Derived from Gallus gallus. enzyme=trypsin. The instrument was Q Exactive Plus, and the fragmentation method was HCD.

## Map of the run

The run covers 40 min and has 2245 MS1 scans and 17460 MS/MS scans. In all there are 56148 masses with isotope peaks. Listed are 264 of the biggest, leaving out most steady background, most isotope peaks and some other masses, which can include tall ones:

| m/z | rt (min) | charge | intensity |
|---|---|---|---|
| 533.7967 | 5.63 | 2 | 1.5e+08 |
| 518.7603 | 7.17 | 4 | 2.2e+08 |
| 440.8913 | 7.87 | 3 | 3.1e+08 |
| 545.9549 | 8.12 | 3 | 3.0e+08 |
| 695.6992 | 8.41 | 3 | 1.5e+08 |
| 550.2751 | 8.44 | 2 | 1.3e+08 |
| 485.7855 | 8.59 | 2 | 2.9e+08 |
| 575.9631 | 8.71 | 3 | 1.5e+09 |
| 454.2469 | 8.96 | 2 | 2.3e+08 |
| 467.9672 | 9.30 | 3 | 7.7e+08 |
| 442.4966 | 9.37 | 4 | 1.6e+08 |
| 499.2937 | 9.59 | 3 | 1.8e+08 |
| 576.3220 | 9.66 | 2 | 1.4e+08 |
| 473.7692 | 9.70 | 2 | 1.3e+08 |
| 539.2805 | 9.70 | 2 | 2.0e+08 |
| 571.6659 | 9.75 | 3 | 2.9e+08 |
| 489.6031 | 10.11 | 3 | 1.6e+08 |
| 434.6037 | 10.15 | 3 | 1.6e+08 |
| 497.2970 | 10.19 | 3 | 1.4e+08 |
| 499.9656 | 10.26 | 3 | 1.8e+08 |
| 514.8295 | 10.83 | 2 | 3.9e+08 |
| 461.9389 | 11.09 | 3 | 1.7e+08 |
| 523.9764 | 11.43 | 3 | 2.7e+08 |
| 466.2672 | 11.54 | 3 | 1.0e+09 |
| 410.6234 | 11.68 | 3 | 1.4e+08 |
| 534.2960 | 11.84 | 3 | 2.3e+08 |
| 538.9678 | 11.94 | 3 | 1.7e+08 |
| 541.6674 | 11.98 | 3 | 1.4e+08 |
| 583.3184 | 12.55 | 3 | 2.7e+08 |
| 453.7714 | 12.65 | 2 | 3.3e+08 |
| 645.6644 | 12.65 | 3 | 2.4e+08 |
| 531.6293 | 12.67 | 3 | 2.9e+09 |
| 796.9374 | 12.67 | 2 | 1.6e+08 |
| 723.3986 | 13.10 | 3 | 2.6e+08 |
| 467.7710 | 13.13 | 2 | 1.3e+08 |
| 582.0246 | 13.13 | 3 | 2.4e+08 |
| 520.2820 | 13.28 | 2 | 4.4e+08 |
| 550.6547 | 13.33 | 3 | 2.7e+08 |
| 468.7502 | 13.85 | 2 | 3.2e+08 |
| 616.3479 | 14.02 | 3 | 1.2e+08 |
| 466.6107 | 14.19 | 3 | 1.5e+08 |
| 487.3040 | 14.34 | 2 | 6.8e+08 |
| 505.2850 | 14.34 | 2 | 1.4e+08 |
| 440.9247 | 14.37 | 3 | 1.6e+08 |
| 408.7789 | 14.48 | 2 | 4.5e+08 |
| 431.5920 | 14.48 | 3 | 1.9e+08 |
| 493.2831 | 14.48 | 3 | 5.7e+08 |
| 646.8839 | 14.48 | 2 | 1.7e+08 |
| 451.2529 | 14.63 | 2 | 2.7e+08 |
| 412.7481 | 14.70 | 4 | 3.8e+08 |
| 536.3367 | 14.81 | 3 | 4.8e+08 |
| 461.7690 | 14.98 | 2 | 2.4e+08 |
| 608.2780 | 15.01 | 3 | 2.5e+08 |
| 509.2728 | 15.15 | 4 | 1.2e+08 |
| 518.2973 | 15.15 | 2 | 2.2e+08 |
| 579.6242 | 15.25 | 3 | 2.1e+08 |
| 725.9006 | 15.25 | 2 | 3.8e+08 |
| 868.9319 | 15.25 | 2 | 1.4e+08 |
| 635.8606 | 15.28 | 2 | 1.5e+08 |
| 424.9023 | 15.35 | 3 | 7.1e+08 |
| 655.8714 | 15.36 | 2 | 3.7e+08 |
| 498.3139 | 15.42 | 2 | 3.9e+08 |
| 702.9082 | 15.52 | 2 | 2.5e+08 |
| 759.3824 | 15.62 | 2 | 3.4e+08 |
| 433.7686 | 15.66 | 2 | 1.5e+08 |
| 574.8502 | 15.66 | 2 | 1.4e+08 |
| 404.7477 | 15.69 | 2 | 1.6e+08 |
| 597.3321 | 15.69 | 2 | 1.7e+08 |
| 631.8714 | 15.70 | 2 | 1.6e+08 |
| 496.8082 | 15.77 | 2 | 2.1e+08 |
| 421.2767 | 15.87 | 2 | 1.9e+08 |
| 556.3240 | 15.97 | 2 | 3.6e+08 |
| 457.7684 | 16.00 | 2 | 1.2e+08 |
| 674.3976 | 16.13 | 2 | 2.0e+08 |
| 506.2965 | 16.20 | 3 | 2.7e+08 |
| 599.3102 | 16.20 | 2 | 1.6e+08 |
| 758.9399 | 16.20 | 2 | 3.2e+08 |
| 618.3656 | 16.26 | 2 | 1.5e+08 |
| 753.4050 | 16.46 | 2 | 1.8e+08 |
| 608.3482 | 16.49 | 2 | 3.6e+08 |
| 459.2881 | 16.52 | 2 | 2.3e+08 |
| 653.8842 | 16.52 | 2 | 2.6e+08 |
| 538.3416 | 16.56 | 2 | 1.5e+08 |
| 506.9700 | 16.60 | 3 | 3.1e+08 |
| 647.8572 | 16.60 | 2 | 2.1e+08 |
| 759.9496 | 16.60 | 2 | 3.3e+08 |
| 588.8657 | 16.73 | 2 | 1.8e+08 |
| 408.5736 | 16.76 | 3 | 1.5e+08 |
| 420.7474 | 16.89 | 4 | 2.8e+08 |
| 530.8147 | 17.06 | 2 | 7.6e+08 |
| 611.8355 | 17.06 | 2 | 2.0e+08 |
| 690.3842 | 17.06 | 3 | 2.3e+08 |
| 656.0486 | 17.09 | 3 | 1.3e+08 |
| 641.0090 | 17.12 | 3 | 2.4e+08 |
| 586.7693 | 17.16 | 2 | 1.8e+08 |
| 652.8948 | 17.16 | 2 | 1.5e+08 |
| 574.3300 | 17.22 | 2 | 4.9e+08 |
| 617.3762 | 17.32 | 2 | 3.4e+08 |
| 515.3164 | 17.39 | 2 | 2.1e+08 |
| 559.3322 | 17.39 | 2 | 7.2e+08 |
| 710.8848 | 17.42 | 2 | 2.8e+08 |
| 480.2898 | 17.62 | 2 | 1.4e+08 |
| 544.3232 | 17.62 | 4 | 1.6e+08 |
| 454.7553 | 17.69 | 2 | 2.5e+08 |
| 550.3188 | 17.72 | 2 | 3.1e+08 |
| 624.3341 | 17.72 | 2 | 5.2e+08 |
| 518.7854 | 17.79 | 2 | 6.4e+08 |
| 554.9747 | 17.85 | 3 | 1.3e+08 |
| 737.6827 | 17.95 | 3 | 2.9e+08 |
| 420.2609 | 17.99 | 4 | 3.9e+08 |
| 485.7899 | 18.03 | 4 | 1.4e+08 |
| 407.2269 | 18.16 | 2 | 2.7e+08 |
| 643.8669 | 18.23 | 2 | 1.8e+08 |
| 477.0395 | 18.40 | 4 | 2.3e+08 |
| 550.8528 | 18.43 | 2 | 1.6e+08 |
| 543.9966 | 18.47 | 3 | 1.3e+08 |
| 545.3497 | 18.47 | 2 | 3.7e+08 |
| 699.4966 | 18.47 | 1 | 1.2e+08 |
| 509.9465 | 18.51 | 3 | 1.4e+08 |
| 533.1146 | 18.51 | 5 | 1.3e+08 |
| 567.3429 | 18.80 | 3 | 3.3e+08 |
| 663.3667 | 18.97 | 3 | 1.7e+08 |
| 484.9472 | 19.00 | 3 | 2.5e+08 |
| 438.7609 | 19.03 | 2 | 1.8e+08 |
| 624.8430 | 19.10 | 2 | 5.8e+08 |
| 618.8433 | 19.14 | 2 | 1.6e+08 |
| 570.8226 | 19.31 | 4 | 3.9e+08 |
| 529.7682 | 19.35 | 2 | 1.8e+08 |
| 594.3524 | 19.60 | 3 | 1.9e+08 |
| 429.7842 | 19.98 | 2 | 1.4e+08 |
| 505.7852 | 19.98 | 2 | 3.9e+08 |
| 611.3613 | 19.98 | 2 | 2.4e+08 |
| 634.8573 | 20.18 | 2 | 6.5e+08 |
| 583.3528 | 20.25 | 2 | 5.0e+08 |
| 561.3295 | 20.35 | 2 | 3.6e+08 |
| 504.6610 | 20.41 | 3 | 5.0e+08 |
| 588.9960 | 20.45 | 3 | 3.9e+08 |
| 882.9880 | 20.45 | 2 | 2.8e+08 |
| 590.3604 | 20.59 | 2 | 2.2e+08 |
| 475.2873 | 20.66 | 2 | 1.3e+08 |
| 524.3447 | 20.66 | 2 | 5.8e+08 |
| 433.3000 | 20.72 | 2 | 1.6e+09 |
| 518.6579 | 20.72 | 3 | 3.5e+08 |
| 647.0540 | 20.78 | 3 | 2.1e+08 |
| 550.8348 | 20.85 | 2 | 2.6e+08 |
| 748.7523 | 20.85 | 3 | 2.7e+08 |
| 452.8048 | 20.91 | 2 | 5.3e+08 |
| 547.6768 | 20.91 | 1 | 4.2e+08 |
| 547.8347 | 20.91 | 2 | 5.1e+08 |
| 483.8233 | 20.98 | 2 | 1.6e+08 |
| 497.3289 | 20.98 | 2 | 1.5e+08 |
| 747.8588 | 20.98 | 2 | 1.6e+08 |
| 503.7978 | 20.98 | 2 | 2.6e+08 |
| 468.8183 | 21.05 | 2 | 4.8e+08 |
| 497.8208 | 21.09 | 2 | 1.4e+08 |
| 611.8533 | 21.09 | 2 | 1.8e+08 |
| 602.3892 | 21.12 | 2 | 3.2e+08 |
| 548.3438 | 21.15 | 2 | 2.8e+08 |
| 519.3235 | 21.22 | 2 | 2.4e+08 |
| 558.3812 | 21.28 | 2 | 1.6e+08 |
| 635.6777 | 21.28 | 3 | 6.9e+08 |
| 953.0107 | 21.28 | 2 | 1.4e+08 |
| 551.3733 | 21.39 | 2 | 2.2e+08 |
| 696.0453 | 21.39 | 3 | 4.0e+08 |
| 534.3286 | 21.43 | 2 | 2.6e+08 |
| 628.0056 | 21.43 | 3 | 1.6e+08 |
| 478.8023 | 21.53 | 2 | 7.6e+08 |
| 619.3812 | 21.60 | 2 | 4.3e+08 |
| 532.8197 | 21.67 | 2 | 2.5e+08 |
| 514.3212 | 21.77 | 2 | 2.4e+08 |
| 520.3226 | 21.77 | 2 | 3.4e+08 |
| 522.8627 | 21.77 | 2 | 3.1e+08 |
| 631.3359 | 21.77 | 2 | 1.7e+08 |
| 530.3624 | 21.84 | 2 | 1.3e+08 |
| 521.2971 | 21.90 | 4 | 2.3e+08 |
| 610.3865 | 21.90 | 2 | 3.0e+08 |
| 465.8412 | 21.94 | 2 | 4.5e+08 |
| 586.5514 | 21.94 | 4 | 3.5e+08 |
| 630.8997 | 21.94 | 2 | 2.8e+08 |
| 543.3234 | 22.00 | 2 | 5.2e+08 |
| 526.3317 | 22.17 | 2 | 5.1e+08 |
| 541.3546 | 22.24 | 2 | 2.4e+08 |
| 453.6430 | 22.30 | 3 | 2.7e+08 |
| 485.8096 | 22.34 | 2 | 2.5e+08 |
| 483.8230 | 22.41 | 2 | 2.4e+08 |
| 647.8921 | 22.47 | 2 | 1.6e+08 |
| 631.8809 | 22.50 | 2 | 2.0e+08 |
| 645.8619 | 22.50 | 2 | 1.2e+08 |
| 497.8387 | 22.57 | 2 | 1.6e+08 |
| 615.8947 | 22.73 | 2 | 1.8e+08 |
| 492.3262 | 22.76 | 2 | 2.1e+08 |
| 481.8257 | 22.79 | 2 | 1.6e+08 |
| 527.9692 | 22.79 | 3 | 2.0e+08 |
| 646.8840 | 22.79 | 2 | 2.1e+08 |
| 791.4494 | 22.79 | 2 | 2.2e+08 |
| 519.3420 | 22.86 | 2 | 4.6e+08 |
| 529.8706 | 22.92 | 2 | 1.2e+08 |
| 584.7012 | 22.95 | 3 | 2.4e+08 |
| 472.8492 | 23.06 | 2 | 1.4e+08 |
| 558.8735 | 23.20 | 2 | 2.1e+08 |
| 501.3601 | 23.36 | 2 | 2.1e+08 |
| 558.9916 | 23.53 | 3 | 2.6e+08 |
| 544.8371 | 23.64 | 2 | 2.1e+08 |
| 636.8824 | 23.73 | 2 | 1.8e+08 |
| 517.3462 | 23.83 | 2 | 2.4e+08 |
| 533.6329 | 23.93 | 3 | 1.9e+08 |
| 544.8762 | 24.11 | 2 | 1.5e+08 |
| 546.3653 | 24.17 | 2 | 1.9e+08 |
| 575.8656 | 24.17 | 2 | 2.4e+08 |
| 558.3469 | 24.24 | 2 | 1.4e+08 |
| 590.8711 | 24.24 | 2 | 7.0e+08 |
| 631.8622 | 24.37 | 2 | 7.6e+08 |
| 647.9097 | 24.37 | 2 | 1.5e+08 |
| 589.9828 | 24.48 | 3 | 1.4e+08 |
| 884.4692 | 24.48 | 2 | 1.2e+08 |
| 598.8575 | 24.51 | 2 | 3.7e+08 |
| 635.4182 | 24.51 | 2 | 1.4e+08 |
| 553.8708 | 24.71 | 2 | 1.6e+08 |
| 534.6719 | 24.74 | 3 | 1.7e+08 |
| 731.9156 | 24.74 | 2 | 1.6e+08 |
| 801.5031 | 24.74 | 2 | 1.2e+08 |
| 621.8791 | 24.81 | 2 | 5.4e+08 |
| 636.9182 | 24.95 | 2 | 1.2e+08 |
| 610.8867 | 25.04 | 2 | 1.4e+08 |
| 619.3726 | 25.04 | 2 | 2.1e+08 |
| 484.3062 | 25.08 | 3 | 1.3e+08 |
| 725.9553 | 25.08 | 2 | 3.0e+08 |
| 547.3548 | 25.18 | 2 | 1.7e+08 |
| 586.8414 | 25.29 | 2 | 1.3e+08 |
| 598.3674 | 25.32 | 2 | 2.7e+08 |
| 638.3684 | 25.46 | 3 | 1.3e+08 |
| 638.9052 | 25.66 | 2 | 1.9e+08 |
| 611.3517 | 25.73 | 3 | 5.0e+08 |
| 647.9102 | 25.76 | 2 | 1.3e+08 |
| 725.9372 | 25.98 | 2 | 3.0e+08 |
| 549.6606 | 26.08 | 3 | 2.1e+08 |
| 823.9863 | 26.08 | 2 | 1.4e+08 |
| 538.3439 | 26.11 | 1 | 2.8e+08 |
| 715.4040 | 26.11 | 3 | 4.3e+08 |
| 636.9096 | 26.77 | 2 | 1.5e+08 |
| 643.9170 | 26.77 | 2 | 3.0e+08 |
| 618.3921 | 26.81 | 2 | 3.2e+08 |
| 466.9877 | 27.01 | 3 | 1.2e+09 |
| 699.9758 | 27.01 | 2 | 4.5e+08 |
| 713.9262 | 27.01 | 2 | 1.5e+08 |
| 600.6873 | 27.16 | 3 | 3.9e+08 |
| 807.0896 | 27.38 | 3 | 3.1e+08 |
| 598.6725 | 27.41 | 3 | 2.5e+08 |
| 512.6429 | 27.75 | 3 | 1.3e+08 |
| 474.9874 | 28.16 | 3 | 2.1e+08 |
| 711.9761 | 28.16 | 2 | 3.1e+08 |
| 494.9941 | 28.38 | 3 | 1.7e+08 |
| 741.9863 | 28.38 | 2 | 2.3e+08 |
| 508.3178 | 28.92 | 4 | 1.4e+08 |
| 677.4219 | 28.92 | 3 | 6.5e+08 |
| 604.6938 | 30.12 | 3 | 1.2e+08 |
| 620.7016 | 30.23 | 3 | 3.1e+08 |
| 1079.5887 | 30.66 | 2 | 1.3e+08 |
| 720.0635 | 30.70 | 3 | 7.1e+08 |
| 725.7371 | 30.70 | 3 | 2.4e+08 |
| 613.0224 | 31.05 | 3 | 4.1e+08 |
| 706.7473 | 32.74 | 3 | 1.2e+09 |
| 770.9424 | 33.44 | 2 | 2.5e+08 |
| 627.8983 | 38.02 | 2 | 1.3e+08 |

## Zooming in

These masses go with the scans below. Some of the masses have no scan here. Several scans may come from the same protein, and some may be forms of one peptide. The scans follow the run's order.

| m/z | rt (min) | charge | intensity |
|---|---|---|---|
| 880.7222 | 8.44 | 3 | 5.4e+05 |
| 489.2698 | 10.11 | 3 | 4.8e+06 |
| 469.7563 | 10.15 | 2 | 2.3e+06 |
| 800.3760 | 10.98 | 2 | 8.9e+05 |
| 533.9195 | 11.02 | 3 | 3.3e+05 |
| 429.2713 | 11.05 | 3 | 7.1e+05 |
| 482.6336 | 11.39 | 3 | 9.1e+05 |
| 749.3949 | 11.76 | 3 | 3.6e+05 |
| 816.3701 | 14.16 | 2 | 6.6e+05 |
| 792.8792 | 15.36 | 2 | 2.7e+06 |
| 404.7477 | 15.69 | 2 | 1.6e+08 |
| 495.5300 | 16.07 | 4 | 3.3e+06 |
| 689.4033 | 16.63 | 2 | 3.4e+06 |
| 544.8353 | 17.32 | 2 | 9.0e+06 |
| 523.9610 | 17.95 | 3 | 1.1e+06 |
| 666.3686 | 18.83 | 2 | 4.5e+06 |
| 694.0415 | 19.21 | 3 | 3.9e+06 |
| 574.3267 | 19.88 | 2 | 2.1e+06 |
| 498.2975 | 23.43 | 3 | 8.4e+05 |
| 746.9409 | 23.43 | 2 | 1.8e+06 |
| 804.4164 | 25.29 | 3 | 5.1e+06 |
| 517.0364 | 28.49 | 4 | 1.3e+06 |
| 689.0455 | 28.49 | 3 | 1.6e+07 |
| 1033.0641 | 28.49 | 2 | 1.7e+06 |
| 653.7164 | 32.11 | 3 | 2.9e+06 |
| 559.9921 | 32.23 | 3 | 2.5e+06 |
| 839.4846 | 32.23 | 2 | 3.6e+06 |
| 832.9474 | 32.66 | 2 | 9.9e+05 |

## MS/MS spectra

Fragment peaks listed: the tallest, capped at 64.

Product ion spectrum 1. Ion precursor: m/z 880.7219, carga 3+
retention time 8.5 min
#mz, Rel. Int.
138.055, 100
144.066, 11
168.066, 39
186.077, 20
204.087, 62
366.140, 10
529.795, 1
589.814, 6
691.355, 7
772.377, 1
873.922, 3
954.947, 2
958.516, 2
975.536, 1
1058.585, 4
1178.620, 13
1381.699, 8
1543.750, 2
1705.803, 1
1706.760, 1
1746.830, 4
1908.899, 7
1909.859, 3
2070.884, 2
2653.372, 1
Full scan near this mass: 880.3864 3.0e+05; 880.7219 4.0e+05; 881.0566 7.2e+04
Matches: unassigned

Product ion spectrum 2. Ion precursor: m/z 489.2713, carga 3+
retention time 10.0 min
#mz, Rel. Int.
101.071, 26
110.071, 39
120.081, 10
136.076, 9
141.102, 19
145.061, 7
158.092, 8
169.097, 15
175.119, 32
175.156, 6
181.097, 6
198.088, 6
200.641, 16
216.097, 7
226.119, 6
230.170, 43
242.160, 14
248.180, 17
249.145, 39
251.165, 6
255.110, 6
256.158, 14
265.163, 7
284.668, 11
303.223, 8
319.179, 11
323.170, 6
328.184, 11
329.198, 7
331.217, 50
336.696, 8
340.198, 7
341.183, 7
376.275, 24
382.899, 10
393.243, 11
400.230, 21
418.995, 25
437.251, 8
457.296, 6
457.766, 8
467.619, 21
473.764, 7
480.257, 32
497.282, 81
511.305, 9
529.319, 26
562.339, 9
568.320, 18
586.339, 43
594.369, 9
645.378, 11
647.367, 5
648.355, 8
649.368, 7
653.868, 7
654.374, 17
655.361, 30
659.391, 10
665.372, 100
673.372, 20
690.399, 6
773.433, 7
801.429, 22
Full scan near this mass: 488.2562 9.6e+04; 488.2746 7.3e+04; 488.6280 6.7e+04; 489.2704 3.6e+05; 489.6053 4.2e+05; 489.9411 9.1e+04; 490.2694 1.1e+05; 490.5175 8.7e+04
Matches: {"[+229.1629]-TPTGSQPAPPQR": 0.99}
Protein: Rho GTPase-activating protein 32 (ARHGAP33, A0A8V0ZMZ0)
Peak identities:
y_6	665.372
y_4	497.282
b_1	331.217
cleaved tag	230.170
b_4	586.339
y_4++	249.145
y_1	175.119
y_4-NH3	480.257
b_5-H2O	655.361
b_3	529.319
immonium Q	101.071
b_6	801.429
y_3	400.230
b_5	673.372
int PA-CO	141.102
y_5	568.320
int PA	169.097
a_5	645.378
b_3-H2O	511.305
y_1-NH3	158.092
a_1	303.223
a_6	773.433
int SQ	216.097
int GS	145.061
int QP	226.119
int PPQ	323.170
int SQ-H2O	198.088

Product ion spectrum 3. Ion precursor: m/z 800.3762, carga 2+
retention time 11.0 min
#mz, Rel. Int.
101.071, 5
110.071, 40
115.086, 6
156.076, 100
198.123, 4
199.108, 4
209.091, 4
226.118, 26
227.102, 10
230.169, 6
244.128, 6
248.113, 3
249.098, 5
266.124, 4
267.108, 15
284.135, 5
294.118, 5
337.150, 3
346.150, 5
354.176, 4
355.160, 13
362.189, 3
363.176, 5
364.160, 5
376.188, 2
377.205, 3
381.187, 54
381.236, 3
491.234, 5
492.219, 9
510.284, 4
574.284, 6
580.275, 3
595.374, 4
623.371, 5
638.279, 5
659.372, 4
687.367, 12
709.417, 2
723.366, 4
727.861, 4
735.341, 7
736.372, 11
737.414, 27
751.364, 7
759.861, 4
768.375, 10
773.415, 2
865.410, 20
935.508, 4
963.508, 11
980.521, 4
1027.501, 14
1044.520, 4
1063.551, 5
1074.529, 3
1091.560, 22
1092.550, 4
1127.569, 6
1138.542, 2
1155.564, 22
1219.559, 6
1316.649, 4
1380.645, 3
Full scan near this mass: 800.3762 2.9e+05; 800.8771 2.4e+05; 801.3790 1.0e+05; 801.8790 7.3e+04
Matches: {"[+229.1629]-M[+15.9949]M[+15.9949]NINPEQPQH": 0.99}
Protein: SEC23-interacting protein (SEC23IP, A0A8V0XG70)
Peak identities:
y_1	156.076
y_3	381.187
immonium H	110.071
int QP	226.118
b_8-CH4SO	1155.564
b_5	865.410
y_2-NH3	267.108
b_7-CH4SO	1027.501
int PEQ	355.160
b_4-CH4SO	687.367
precursor-CH4SO++	768.375
int PE	227.102
y_4-NH3	492.219
y_6	735.341
b_4	751.364
b_3-CH4SO	574.284
cleaved tag	230.169
b_8	1219.559
y_2	284.135
y_3-H2O	363.176
immonium Q	101.071
y_4-H2O	491.234
y_3-NH3	364.160
b_3	638.279
int QP-CO	198.123
a_4	723.366
int PE-CO	199.108
y_2-H2O	266.124
int QPQ	354.176
int PE-H2O	209.091
b_1	377.205
int PEQ-H2O	337.150
int PEQPQ	580.275

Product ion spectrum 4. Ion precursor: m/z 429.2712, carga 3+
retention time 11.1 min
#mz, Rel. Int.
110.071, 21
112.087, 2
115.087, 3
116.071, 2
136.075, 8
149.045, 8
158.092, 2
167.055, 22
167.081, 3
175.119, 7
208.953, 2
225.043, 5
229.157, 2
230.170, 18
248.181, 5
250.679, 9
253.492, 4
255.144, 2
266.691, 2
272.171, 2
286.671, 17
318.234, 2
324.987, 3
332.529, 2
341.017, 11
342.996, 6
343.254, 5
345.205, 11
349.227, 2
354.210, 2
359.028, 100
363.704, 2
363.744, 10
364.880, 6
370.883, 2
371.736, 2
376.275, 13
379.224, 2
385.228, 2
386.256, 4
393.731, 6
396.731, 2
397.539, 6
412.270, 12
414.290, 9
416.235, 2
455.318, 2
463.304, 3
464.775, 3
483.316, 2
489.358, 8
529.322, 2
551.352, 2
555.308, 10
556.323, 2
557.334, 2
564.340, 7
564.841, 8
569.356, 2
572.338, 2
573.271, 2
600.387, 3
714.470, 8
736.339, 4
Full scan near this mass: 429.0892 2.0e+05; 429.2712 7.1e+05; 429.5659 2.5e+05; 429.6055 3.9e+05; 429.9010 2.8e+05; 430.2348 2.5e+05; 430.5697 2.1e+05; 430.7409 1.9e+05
Matches: no peptide assigned

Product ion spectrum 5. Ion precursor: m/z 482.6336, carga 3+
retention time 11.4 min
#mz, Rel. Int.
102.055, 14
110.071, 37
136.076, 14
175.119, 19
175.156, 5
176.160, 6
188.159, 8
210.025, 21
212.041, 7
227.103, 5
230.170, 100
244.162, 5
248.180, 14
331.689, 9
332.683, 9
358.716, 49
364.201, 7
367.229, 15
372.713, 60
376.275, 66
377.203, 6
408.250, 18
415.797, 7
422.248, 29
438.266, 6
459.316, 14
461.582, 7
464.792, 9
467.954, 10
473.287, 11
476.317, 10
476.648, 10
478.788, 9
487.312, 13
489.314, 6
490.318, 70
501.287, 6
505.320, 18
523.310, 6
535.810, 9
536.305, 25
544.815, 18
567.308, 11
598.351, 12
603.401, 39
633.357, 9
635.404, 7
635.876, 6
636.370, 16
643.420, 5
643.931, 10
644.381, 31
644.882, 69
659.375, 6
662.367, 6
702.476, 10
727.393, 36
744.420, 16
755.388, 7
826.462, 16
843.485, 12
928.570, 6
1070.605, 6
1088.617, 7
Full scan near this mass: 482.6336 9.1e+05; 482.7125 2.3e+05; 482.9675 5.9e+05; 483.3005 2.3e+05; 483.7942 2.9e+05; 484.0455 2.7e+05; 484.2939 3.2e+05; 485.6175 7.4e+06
Matches: {"[+229.1629]-RTQEVINK[+229.1629]": 0.99}
Protein: DNA repair and recombination protein RAD54B (RAD54B, Q9DG67)
Peak identities:
cleaved tag	230.170
y_2	490.318
y_1	376.275
b_4++	372.713
y_3	603.401
b_4-NH3	727.393
b_5++	422.248
b_5-NH3	826.462
b_4	744.420
immonium E	102.055
a_2	459.316
b_2	487.312
b_5	843.485
b_3-NH3	598.351
y_2-NH3	473.287
y_4	702.476
b_6++	478.788
b_7++	535.810
b_4-NH3++	364.201
b_7	1070.605
b_2++	244.162

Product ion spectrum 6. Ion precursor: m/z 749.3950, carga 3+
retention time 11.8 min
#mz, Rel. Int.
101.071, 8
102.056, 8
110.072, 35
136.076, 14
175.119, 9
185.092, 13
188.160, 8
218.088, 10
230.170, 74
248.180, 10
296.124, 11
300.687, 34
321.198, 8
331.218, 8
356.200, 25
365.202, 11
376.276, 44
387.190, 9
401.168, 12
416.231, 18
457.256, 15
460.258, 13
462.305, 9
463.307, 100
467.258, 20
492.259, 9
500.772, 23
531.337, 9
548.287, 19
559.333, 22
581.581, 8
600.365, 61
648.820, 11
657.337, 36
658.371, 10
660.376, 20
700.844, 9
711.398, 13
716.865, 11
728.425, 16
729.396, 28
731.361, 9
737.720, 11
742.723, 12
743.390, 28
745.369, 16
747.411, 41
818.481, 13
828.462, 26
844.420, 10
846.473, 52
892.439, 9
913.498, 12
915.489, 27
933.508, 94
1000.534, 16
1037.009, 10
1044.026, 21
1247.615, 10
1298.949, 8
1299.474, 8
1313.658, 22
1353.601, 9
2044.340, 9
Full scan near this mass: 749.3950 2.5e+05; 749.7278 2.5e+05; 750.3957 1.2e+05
Matches: {"[+229.1629]-ETVTSVSPSESGQQHSK[+229.1629]": 0.98}
Protein: SEC23-interacting protein (SEC23IP, A0A8V0XG70)
Peak identities:
y_2	463.307
b_7	933.508
cleaved tag	230.170
y_3	600.365
b_6	846.473
y_1	376.276
b_5	747.411
y_10++	657.337
immonium H	110.072
y_3++	300.687
precursor-H2O+++	743.390
b_5-H2O	729.396
b_7-H2O	915.489
b_6-H2O	828.462
y_4-NH3++	356.200
y_7++	500.772
y_10	1313.658
b_3	559.333
b_4	660.376
y_4	728.425
y_7	1000.534
y_6++	457.256
int SP	185.092
b_2	460.258
a_6	818.481
y_4-NH3	711.398
int SPSE	401.168
y_6	913.498
y_10-NH3++	648.820
y_14++	844.420
y_7-NH3++	492.259
b_15++	892.439
y_11++	700.844
a_3	531.337
a_1	331.218
immonium Q	101.071
immonium E	102.056

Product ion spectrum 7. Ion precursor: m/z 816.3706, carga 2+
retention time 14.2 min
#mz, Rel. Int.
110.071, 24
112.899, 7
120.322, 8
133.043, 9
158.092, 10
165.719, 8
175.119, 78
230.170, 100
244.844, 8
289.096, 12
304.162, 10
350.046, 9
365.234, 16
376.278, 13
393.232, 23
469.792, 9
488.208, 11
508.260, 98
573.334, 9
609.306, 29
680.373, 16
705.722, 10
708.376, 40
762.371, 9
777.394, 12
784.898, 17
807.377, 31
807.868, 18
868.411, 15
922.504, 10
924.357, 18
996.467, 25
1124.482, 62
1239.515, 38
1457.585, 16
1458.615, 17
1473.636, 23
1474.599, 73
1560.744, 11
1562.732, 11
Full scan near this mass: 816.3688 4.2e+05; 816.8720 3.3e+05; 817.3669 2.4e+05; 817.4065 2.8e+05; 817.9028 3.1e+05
Matches: {"[+229.1629]-YDTVC[+57.0215]QMNSER": 0.99}
Protein: Dystonin (DST, A0A8V0XCG5)
Peak identities:
cleaved tag	230.170
b_2	508.260
y_1	175.119
y_9	1124.482
b_4	708.376
y_10	1239.515
precursor-H2O++	807.377
b_3	609.306
b_6	996.467
b_1	393.232
y_7	924.357
precursor-NH3++	807.868
a_1	365.234
b_5	868.411
int C[+57.0215]Q	289.096
y_4-NH3	488.208
y_1-NH3	158.092
y_2	304.162
immonium C(cam)	133.043

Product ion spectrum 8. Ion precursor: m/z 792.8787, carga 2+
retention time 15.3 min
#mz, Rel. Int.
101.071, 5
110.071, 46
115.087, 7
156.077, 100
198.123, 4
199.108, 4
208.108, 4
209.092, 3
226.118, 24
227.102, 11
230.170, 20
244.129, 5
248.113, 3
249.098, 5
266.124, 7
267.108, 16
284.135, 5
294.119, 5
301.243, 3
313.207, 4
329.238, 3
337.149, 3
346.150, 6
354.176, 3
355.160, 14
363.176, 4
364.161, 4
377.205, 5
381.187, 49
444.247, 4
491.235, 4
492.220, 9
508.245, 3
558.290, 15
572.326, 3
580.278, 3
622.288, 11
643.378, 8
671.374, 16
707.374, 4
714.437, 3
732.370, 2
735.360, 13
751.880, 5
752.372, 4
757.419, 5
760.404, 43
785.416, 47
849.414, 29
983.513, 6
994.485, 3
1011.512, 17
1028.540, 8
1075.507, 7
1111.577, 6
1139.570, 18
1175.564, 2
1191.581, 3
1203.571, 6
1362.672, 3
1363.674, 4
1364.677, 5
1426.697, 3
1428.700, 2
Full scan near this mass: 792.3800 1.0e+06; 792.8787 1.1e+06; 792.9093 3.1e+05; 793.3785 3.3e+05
Matches: {"[+229.1629]-M[+15.9949]MNINPEQPQH isolated at M+1": 0.95}
Protein: SEC23-interacting protein (SEC23IP, A0A8V0XG70)
Peak identities:
y_1	156.077
y_3	381.187
b_5-CH4SO	785.416
immonium H	110.071
b_5	849.414
int QP	226.118
cleaved tag	230.170
b_8-CH4SO	1139.570
b_7-CH4SO	1011.512
b_4-CH4SO	671.374
y_2-NH3	267.108
b_3-CH4SO	558.290
int PEQ	355.160
b_3	622.288
int PE	227.102
y_4-NH3	492.220
y_2-H2O	266.124
b_7	1075.507
b_8	1203.571
immonium Q	101.071
y_2	284.135
b_1	377.205
b_10-CH4SO	1364.677
y_3-H2O	363.176
int QP-CO	198.123
y_4-H2O	491.235
int PE-CO	199.108
y_3-NH3	364.161
b_2-CH4SO	444.247
int PEQ-H2O	337.149
int QPQ	354.176
int PE-H2O	209.092
b_2	508.245

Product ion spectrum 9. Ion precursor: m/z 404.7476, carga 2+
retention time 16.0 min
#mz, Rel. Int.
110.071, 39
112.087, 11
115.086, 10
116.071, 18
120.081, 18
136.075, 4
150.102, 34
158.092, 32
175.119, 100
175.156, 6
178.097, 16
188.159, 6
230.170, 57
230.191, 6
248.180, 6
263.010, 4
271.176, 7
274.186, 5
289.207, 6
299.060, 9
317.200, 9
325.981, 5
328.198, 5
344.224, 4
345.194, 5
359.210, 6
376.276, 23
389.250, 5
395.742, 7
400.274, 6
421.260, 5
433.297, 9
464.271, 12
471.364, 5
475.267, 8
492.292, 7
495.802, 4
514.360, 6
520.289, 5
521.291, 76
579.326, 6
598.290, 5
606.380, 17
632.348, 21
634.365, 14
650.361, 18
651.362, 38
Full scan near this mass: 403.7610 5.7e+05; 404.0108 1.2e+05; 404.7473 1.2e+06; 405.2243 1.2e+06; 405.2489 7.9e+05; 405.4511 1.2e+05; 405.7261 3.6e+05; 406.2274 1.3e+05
Matches: not identified

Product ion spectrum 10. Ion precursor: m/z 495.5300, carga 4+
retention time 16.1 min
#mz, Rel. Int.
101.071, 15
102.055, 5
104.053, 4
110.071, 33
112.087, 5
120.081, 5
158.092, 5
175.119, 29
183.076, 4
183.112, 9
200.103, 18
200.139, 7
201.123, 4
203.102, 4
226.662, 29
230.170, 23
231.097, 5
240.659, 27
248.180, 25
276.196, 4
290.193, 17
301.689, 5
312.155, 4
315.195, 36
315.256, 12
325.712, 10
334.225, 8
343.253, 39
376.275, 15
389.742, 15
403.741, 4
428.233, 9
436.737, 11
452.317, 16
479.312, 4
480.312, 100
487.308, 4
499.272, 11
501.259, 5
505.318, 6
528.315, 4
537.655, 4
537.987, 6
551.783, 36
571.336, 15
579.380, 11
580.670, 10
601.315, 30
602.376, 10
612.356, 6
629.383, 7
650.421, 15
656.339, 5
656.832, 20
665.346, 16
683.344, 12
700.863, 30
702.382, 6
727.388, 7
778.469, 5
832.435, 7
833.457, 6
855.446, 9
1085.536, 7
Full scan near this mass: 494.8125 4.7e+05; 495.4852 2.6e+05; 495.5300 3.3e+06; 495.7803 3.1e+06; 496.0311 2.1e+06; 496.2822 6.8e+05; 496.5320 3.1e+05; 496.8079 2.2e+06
Matches: {"[+229.1629]-LHVAQVTEQDLANRR": 0.99}
Protein: USP6 N-terminal-like protein (LOC423110, A0A8V1A3N2)
Peak identities:
b_2	480.312
b_1	343.253
y_5++	315.195
y_9++	551.783
immonium H	110.071
y_10++	601.315
y_12++	700.863
y_1	175.119
b_2++	240.659
cleaved tag	230.170
y_11-NH3++	656.832
int AQ	200.103
b_3++	290.193
a_2	452.317
y_11++	665.346
immonium Q	101.071
b_4	650.421
b_5++	389.742
a_1	315.256
b_3	579.380
y_4-NH3	499.272
y_7++	436.737
b_4++	325.712
int VT-H2O	183.112
y_7-NH3	855.446
y_3-NH3	428.233
y_5	629.383
y_6-NH3	727.388
y_9-NH3	1085.536
y_5-NH3	612.356
int TE	231.097
immonium R-NH3	112.087
y_1-NH3	158.092
immonium E	102.055
b_5	778.469
y_8++	501.259
y_11-H2O++	656.339
int TE-CO	203.102
int VT	201.123

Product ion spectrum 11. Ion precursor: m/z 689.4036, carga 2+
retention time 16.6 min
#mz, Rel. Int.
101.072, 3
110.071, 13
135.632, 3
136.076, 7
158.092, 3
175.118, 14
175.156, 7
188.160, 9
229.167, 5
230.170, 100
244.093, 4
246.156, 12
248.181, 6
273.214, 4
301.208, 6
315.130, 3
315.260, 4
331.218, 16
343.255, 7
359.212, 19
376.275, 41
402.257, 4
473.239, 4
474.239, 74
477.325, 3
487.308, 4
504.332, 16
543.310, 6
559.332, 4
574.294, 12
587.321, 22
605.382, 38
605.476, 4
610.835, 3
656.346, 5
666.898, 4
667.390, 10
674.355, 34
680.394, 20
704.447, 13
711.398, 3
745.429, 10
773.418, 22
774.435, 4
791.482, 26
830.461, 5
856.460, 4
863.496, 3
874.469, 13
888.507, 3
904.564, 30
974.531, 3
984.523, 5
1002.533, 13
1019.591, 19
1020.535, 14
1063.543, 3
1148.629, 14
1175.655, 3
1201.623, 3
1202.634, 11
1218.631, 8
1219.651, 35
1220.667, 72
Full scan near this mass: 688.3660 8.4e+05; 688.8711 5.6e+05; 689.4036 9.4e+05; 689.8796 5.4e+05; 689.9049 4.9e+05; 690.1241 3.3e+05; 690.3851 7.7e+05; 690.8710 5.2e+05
Matches: {"[+229.1629]-EDLSVTQK[+229.1629]": 0.99}
Protein: Golgin A3 (GOLGA3, A0A8V0ZGC2)
Peak identities:
cleaved tag	230.170
b_2	474.239
y_1	376.275
y_3	605.382
b_4	674.355
y_6	904.564
y_5	791.482
b_5	773.418
b_3	587.321
precursor-H2O++	680.394
y_7	1019.591
b_1	359.212
a_1	331.218
y_2	504.332
y_4	704.447
b_7	1002.533
b_6	874.469
a_5	745.429
b_4-H2O	656.346
b_7-H2O	984.523
y_2-NH3	487.308
a_3	559.332
b_6-H2O	856.460
a_7	974.531
immonium Q	101.072

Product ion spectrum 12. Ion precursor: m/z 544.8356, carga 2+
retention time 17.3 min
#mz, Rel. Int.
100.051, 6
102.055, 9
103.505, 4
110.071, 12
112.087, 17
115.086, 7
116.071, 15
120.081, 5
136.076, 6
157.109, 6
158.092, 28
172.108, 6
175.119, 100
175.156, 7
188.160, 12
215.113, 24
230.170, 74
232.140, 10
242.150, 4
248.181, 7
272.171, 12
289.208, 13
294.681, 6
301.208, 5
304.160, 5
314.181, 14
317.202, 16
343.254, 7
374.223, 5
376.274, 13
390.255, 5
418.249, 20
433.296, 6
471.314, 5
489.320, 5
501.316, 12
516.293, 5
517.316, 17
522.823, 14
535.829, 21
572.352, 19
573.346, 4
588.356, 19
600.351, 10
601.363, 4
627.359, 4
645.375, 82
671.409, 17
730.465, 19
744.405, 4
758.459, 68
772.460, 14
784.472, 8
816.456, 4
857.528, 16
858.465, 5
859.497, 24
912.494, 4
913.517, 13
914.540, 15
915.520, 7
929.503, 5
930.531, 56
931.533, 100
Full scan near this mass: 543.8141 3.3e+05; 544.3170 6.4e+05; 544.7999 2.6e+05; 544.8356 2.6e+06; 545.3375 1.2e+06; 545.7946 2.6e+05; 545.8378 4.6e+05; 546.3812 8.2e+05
Matches: {"[+229.1629]-STVAGLVGR": 0.99}
Protein: Dystonin (DST, A0A8V0XCG5)
Peak identities:
y_1	175.119
b_5	645.375
cleaved tag	230.170
b_6	758.459
y_1-NH3	158.092
y_2-NH3	215.113
precursor-H2O++	535.829
b_2	418.249
y_6	572.352
b_4	588.356
a_6	730.465
immonium R-NH3	112.087
b_3	517.316
b_1	317.202
b_7	857.528
b_8	914.540
y_3-NH3	314.181
y_8	772.460
a_1	289.208
y_5	501.316
y_2	232.140
y_1-H2O	157.109
a_3	489.320
a_2	390.255
int AGL	242.150
b_5-H2O	627.359

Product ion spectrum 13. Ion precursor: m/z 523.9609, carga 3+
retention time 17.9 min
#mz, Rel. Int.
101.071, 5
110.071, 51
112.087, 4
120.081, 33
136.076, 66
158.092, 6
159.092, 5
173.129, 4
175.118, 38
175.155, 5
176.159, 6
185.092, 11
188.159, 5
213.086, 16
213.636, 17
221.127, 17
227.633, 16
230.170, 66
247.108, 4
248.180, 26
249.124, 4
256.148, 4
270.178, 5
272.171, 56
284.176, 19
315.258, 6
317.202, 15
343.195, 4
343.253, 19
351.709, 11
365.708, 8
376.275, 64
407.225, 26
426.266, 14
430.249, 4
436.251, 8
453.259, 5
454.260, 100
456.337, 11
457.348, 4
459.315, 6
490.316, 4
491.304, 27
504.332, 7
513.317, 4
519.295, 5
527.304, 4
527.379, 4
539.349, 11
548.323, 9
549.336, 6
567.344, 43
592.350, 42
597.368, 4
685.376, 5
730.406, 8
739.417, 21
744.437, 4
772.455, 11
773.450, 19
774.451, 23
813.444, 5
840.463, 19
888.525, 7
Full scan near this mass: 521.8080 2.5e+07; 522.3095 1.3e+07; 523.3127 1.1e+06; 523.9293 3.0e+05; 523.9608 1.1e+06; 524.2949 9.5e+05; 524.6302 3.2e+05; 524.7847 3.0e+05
Matches: {"[+229.1629]-SHLYTFTDK[+229.1629]": 0.99}
Protein: RING-type E3 ubiquitin transferase (TRIM58, A0A8V1AP69)
Peak identities:
b_2	454.260
cleaved tag	230.170
immonium Y	136.076
y_1	376.275
immonium H	110.071
b_3	567.344
y_3	592.350
immonium F	120.081
y_2	491.304
b_5-H2O++	407.225
y_4	739.417
b_3++	284.176
y_5	840.463
int TF-CO	221.127
b_2++	227.633
b_1	317.202
a_2	426.266
a_3	539.349
b_4	730.406
b_4++	365.708
b_2-H2O	436.251
b_3-H2O	549.336
b_5-H2O	813.444
int TF	249.124

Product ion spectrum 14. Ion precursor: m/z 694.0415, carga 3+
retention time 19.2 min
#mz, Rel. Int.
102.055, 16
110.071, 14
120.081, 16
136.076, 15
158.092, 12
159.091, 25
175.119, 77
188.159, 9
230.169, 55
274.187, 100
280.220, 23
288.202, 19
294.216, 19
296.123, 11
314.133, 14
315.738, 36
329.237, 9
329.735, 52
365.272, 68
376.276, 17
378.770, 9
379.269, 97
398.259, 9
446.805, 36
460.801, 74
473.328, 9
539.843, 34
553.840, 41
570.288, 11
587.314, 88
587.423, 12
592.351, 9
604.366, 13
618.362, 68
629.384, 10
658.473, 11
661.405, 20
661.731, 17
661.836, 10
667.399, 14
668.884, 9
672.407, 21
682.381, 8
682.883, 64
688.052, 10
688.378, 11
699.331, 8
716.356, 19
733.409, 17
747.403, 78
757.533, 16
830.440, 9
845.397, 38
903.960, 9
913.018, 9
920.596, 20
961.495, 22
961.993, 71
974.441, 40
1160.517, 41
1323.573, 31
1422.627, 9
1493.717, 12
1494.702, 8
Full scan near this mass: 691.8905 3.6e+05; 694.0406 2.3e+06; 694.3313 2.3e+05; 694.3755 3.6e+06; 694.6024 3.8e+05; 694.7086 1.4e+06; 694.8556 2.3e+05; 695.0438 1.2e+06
Matches: {"[+229.1629]-K[+229.1629]AVYWEEEPSEVR": 0.99}
Protein: SEC23-interacting protein (SEC23IP, A0A8V0XG70)
Peak identities:
y_2	274.187
b_3++	379.269
y_5	587.314
b_8++	747.403
y_1	175.119
b_4++	460.801
b_6++	618.362
b_7++	682.883
cleaved tag	230.169
b_2++	329.735
b_5++	553.840
y_9	1160.517
y_8	974.441
y_7	845.397
y_10	1323.573
immonium W	159.091
b_4	920.596
y_6	716.356
b_1++	294.216
b_3	757.533
immonium E	102.055
immonium Y	136.076
int EPS	314.133
y_1-NH3	158.092
b_1	587.423
y_5-NH3	570.288
int EPS-H2O	296.123
b_10-H2O++	830.440
b_11++	903.960
y_6-NH3	699.331

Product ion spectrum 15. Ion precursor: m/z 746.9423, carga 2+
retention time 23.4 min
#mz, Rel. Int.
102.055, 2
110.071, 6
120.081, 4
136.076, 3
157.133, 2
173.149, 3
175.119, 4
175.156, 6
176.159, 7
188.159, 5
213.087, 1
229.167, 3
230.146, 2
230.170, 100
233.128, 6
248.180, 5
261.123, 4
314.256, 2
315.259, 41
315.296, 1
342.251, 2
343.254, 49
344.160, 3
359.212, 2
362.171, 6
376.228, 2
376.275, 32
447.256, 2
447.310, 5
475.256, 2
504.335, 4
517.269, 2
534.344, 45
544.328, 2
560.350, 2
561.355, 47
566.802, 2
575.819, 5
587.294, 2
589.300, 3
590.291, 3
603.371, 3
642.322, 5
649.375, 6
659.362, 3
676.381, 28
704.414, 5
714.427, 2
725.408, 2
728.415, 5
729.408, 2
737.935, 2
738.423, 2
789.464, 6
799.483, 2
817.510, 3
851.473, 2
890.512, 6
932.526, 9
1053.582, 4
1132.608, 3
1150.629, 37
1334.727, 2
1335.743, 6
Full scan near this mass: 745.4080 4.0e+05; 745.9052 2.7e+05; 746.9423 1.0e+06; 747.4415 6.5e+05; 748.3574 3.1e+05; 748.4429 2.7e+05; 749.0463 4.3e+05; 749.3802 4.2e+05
Matches: {"[+229.1629]-IPYTIN[+0.9840]GQK[+229.1629]": 0.99}
Protein: Golgin A3 (GOLGA3, A0A8V0ZGC2)
Peak identities:
cleaved tag	230.170
b_1	343.254
y_3	561.355
a_1	315.259
y_8	1150.629
y_1	376.275
y_4	676.381
b_6	932.526
int PYT	362.171
y_6	890.512
int PY-CO	233.128
y_5	789.464
y_8++	575.819
b_4	704.414
int PY	261.123
y_2	504.335
y_7	1053.582
b_3	603.371
y_8-H2O	1132.608
y_4-NH3	659.362
int PYT-H2O	344.160
b_5	817.510
immonium Y	136.076
y_3-NH3	544.328
precursor-H2O++	737.935
precursor-NH3++	738.423
b_5-H2O	799.483
int PYTI	475.256

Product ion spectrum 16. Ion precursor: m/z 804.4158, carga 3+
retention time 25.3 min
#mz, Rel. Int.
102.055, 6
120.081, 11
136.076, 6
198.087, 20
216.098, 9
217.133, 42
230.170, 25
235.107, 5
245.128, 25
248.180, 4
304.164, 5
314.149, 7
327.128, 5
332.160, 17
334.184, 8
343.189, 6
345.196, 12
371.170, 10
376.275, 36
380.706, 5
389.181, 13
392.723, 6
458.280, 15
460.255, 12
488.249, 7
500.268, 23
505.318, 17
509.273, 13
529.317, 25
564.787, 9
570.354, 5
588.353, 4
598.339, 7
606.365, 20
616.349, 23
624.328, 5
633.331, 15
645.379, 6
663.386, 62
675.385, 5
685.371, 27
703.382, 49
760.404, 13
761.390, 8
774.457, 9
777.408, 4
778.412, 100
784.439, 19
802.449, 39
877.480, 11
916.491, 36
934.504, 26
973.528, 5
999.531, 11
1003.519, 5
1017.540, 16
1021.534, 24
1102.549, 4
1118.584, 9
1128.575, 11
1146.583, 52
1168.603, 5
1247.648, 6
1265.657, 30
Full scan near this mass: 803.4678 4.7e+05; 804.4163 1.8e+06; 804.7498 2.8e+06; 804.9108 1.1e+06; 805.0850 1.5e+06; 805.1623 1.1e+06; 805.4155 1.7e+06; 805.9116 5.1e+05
Matches: {"[+229.1629]-DLASSVNTEPFSGVN[+0.9840]GTEK[+229.1629]": 0.99}
Protein: SEC23-interacting protein (SEC23IP, A0A8V0XG70)
Peak identities:
y_5	778.412
y_4	663.386
b_9	1146.583
b_5	703.382
int PF-CO	217.133
b_6	802.449
b_7	916.491
y_1	376.275
y_10	1265.657
b_5-H2O	685.371
y_7	934.504
cleaved tag	230.170
int PF	245.128
b_3	529.317
y_8	1021.534
b_4	616.349
int NT-H2O	198.087
y_3	606.365
b_6-H2O	784.439
int PFS	332.160
y_2	505.318
b_8	1017.540
y_10++	633.331
b_2	458.280
int PFSG	389.181
y_5-H2O	760.404
b_1	345.196
b_9-H2O	1128.575
immonium F	120.081
y_6	877.480
b_8-H2O	999.531
a_9	1118.584
a_6	774.457
int NT	216.098
y_5-NH3	761.390
int PFS-H2O	314.149
int PFSGV	488.249
b_4-H2O	598.339
y_4-H2O	645.379
immonium E	102.055
y_10-H2O	1247.648
y_9	1168.603
y_10-H2O++	624.328
y_5-H2O++	380.706
int FS	235.107
y_8-H2O	1003.519
a_5	675.385
y_3-H2O	588.353

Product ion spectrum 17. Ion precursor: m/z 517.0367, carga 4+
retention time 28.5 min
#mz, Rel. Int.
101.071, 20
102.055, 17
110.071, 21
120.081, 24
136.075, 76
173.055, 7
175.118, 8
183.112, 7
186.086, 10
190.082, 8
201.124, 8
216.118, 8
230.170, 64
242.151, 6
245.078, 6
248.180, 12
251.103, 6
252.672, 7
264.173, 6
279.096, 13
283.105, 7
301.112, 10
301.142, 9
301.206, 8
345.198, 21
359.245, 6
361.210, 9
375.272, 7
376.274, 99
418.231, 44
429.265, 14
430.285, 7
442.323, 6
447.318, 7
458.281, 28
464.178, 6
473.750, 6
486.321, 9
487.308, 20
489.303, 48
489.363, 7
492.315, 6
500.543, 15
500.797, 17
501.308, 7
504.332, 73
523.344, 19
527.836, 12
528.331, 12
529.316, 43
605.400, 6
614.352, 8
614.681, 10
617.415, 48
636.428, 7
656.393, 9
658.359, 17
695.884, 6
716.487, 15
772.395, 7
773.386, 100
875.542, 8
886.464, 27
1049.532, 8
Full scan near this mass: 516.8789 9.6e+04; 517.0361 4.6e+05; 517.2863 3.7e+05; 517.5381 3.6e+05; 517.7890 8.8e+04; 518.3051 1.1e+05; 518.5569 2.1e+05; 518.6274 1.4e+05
Matches: {"[+229.1629]-DLAEDLYDGQVLQK[+229.1629]": 0.99}
Protein: Parvin alpha (PARVA, A0A8V0ZN45)
Peak identities:
b_5	773.386
y_1	376.274
immonium Y	136.075
y_2	504.332
cleaved tag	230.170
y_3	617.415
b_3	529.316
b_2	458.281
b_6	886.464
b_1	345.198
y_2-NH3	487.308
immonium Q	101.071
b_4	658.359
immonium E	102.055
y_4	716.487
int YD	279.096
int GQ	186.086
int DGQ	301.112
y_2-H2O	486.321
b_7	1049.532
a_2	430.285
y_2++	252.672
int DG	173.055
int ED	245.078
y_1-NH3	359.245
int YD-CO	251.103
int YDGQ	464.178
int LQ	242.151

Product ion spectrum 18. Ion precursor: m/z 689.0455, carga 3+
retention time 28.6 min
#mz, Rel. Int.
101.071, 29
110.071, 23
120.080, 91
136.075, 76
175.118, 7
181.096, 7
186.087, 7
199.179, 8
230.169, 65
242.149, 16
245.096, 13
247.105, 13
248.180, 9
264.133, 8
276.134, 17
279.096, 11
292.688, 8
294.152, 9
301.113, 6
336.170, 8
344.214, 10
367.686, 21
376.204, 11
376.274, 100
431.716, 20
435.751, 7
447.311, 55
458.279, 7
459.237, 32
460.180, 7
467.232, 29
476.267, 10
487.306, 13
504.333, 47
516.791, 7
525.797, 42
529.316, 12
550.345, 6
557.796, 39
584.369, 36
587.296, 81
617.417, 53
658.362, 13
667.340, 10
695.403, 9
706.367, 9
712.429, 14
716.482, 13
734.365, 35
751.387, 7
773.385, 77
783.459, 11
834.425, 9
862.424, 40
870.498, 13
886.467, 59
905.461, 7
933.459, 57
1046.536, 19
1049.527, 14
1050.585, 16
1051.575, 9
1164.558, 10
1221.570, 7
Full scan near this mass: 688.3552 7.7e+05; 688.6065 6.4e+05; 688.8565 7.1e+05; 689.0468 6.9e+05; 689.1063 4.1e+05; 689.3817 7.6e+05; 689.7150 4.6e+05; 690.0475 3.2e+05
Same neutral mass as scan 17, in a different charge state and at about the same time. Recurring here: that scan's b_4, b_5, b_6, b_7, y_1, y_2, y_3 and y_4.
Matches: {"[+229.1629]-DLAEDLYDGQVLQK[+229.1629]": 0.99}
Protein: Parvin alpha (PARVA, A0A8V0ZN45)
Peak identities:
y_1	376.274
b_5	773.385
immonium Y	136.075
cleaved tag	230.169
b_6	886.467
y_3	617.417
y_2	504.333
immonium Q	101.071
b_7	1049.527
y_2-NH3	487.306
b_4	658.362
y_4	716.482
b_3	529.316
b_8	1164.558
b_2	458.279
b_9	1221.570
int DGQ	301.113

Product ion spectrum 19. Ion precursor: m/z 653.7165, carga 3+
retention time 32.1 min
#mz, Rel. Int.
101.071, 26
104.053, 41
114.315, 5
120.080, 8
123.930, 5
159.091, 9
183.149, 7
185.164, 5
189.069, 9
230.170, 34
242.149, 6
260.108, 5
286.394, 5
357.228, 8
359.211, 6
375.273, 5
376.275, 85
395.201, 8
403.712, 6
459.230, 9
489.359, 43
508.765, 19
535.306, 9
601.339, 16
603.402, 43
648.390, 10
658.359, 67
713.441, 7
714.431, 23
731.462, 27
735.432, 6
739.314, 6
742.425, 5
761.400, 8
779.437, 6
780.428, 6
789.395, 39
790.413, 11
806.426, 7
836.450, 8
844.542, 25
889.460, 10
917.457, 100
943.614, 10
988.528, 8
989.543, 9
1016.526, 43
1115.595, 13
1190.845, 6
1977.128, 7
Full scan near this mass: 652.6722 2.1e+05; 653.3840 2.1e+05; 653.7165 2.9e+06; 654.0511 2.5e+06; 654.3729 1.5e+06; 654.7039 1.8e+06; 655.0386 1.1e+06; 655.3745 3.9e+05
Matches: {"[+229.1629]-ELEGMQVVLQNIK[+229.1629]": 0.99}
Protein: Golgin A3 (GOLGA3, A0A8V0ZGC2)
Peak identities:
b_6	917.457
y_1	376.275
b_4	658.359
b_7	1016.526
y_3	603.402
y_2	489.359
immonium M	104.053
b_5	789.395
cleaved tag	230.170
y_4	731.462
immonium Q	101.071
y_5	844.542
y_4-NH3	714.431
b_3	601.339
b_8	1115.595
y_6	943.614
a_6	889.460
int GM	189.069
a_7	988.528
a_5	761.400
int LQ	242.149
b_1	359.211

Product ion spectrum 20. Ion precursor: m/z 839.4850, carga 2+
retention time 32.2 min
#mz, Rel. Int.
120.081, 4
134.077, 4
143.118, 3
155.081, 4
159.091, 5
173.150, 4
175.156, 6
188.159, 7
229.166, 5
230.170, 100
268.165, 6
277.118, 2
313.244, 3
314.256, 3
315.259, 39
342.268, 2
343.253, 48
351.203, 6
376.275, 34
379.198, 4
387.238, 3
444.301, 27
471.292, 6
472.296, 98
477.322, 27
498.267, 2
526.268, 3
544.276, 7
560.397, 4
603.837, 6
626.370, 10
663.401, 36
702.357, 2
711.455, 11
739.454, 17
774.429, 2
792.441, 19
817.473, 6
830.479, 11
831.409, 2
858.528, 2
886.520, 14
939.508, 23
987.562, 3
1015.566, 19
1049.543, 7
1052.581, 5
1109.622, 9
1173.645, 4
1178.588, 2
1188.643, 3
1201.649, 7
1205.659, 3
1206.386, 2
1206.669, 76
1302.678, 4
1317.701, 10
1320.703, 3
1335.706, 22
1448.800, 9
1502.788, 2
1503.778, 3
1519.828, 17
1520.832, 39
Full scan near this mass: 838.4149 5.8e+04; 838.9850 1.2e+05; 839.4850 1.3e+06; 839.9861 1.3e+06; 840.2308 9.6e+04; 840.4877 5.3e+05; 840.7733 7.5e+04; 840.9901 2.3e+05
Matches: {"[+229.1629]-IEPGLFEWTK[+229.1629]": 0.99}
Protein: Ubiquitin associated and SH3 domain containing B (UBASH3B, A0A8V1ABG4)
Peak identities:
cleaved tag	230.170
b_2	472.296
y_8	1206.669
b_1	343.253
a_1	315.259
y_3	663.401
y_1	376.275
y_2	477.322
a_2	444.301
y_5	939.508
y_9	1335.706
y_4	792.441
b_7	1015.566
b_5	739.454
b_6	886.520
a_5	711.455
precursor-H2O++	830.479
b_4	626.370
y_9-H2O	1317.701
y_7	1109.622
b_8	1201.649
int PGLFE	544.276
int PGL	268.165
y_8++	603.837
immonium W	159.091
immonium F	120.081
b_9	1302.678
a_8	1173.645
int PG	155.081
a_7	987.562
int FE	277.118
a_6	858.528
y_4-H2O	774.429

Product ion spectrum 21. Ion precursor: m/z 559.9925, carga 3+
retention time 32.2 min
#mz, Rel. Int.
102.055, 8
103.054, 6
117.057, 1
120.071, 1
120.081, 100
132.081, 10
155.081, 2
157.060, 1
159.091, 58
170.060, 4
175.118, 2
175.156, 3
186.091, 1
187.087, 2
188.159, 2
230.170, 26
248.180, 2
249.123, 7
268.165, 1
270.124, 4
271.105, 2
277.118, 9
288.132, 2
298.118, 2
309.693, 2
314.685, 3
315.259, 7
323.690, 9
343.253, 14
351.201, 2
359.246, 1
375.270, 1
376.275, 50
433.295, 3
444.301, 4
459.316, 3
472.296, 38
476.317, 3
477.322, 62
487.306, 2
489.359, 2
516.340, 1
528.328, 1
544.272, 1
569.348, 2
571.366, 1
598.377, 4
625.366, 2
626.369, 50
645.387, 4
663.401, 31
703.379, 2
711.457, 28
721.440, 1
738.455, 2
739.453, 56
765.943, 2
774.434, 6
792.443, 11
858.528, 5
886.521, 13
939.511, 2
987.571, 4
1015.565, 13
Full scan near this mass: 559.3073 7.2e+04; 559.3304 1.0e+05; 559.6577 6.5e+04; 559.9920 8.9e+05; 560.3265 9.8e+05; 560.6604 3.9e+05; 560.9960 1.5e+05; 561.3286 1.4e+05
The same neutral mass as scan 20, at another charge and at about the same time. Shared peaks include scan 20's b_5, b_6, b_7, y_1, y_2, y_3, y_4 and y_5.
Matches: {"[+229.1629]-IEPGLFEWTK[+229.1629]": 0.99}
Protein: Ubiquitin associated and SH3 domain containing B (UBASH3B, A0A8V1ABG4)
Peak identities:
immonium F	120.081
y_2	477.322
immonium W	159.091
b_5	739.453
b_4	626.369
y_1	376.275
b_2	472.296
y_3	663.401
a_5	711.457
cleaved tag	230.170
b_1	343.253
b_6	886.521
b_7	1015.565
y_4	792.443
y_3-NH3++	323.690
int FE	277.118
immonium E	102.055
int FE-CO	249.123
a_1	315.259
y_4-H2O	774.434
a_6	858.528
a_2	444.301
a_7	987.571
a_4	598.377
y_3-H2O	645.387
int WT-H2O	270.124
y_2-H2O	459.316
b_3	569.348
y_5	939.511
int WT	288.132
int PG	155.081
int PGL	268.165
int PGLFE	544.272
y_1-NH3	359.246
b_5-H2O	721.440

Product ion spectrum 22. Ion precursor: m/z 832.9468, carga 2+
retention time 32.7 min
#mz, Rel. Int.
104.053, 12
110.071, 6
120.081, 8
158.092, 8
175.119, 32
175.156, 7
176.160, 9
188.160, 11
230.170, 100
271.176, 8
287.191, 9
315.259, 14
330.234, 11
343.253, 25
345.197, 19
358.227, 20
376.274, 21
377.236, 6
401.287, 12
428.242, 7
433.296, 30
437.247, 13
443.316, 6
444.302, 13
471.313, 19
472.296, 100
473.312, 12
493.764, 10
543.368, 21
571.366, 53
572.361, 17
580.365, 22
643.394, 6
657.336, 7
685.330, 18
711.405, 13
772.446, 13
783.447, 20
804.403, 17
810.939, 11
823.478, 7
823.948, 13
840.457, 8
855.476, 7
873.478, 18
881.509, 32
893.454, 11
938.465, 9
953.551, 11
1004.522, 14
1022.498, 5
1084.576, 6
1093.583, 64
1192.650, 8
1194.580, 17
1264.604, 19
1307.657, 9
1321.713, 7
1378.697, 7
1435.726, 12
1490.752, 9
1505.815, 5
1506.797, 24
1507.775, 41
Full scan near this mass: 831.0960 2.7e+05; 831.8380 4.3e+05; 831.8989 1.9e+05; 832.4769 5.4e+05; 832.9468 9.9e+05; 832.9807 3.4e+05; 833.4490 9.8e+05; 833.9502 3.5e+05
Matches: {"[+229.1629]-GAITAETMMEILR": 0.99}
Protein: Secernin 3 (SCRN3, A0A8V0ZRJ5)
Peak identities:
cleaved tag	230.170
y_1	175.119
b_2	358.227
b_10	1264.604
b_3	471.313
b_7	873.478
b_4	572.361
y_10	1194.580
b_8	1004.522
b_6	772.446
precursor-H2O++	823.948
immonium M	104.053
y_3	401.287
a_2	330.234
y_7	893.454
b_1	287.191
b_12	1490.752
y_11	1307.657
y_2-NH3	271.176
y_1-NH3	158.092
y_12	1378.697
b_7-H2O	855.476
b_5	643.394
a_3	443.316
y_8	1022.498
Another precursor seems to contribute: [+229.1629]-LEVPDGLMFGK[+229.1629], 2+, precursor 832.48. Ions: y_1 376.274, y_2 433.296, b_2 472.296, b_3 571.366, y_3 580.365, y_4 711.405, b_6 840.457, y_6 881.509, b_7 953.551, y_8 1093.583, y_9 1192.650

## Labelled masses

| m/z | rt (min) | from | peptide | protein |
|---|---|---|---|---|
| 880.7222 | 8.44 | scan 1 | unassigned | - |
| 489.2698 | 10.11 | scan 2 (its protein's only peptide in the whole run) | [+229.1629]-TPTGSQPAPPQR | ARHGAP33 (rests on one peptide) |
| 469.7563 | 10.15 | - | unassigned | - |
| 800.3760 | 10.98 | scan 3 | [+229.1629]-M[+15.9949]M[+15.9949]NINPEQPQH | SEC23IP |
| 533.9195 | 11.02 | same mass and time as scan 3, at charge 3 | [+229.1629]-M[+15.9949]M[+15.9949]NINPEQPQH | SEC23IP |
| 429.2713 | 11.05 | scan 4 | unassigned | - |
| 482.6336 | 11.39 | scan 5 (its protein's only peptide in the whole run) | [+229.1629]-RTQEVINK[+229.1629] | RAD54B (rests on one peptide) |
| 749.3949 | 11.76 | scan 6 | [+229.1629]-ETVTSVSPSESGQQHSK[+229.1629] | SEC23IP |
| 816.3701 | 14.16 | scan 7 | [+229.1629]-YDTVC[+57.0215]QMNSER | DST |
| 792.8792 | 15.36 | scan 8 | [+229.1629]-M[+15.9949]MNINPEQPQH isolated at M+1 | SEC23IP |
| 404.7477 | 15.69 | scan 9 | unassigned | - |
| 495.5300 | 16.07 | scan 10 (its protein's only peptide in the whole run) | [+229.1629]-LHVAQVTEQDLANRR | USP6 N-terminal-like protein (A0A8V1A3N2) (rests on one peptide) |
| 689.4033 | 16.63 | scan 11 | [+229.1629]-EDLSVTQK[+229.1629] | GOLGA3 |
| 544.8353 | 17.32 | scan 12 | [+229.1629]-STVAGLVGR | DST |
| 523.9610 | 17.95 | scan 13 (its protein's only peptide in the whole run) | [+229.1629]-SHLYTFTDK[+229.1629] | TRIM58 (rests on one peptide) |
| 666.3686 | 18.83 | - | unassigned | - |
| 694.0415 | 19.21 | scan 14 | [+229.1629]-K[+229.1629]AVYWEEEPSEVR | SEC23IP |
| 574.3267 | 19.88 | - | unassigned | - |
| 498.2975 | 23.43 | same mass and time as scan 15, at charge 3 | [+229.1629]-IPYTIN[+0.9840]GQK[+229.1629] | GOLGA3 |
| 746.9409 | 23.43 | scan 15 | [+229.1629]-IPYTIN[+0.9840]GQK[+229.1629] | GOLGA3 |
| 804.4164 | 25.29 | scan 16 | [+229.1629]-DLASSVNTEPFSGVN[+0.9840]GTEK[+229.1629] | SEC23IP |
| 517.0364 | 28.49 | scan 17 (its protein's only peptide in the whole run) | [+229.1629]-DLAEDLYDGQVLQK[+229.1629] | PARVA (rests on one peptide) |
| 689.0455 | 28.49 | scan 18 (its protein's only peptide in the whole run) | [+229.1629]-DLAEDLYDGQVLQK[+229.1629] | PARVA (rests on one peptide) |
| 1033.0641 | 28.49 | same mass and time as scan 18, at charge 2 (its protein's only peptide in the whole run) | [+229.1629]-DLAEDLYDGQVLQK[+229.1629] | PARVA (rests on one peptide) |
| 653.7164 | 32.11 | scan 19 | [+229.1629]-ELEGMQVVLQNIK[+229.1629] | GOLGA3 |
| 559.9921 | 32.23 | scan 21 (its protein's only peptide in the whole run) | [+229.1629]-IEPGLFEWTK[+229.1629] | UBASH3B (rests on one peptide) |
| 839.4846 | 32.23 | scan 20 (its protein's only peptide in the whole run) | [+229.1629]-IEPGLFEWTK[+229.1629] | UBASH3B (rests on one peptide) |
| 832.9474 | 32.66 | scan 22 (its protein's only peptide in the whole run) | [+229.1629]-GAITAETMMEILR | SCRN3 (rests on one peptide) |

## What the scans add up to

- Scans 3, 6, 8, 14 and 16: 4 peptides of SEC23-interacting protein (SEC23IP, A0A8V0XG70). These scans cover residues 435-447, 704-722, 847-863 and 1107-1117 of its 1117 residues.
- Scans 7 and 12: 2 peptides of Dystonin (DST, A0A8V0XCG5). These scans cover residues 989-997 and 6078-6088 of its 7767 residues.
- Scans 11, 15 and 19: 3 peptides of Golgin A3 (GOLGA3, A0A8V0ZGC2). These scans cover residues 356-364, 1332-1344 and 1352-1359 of its 1516 residues.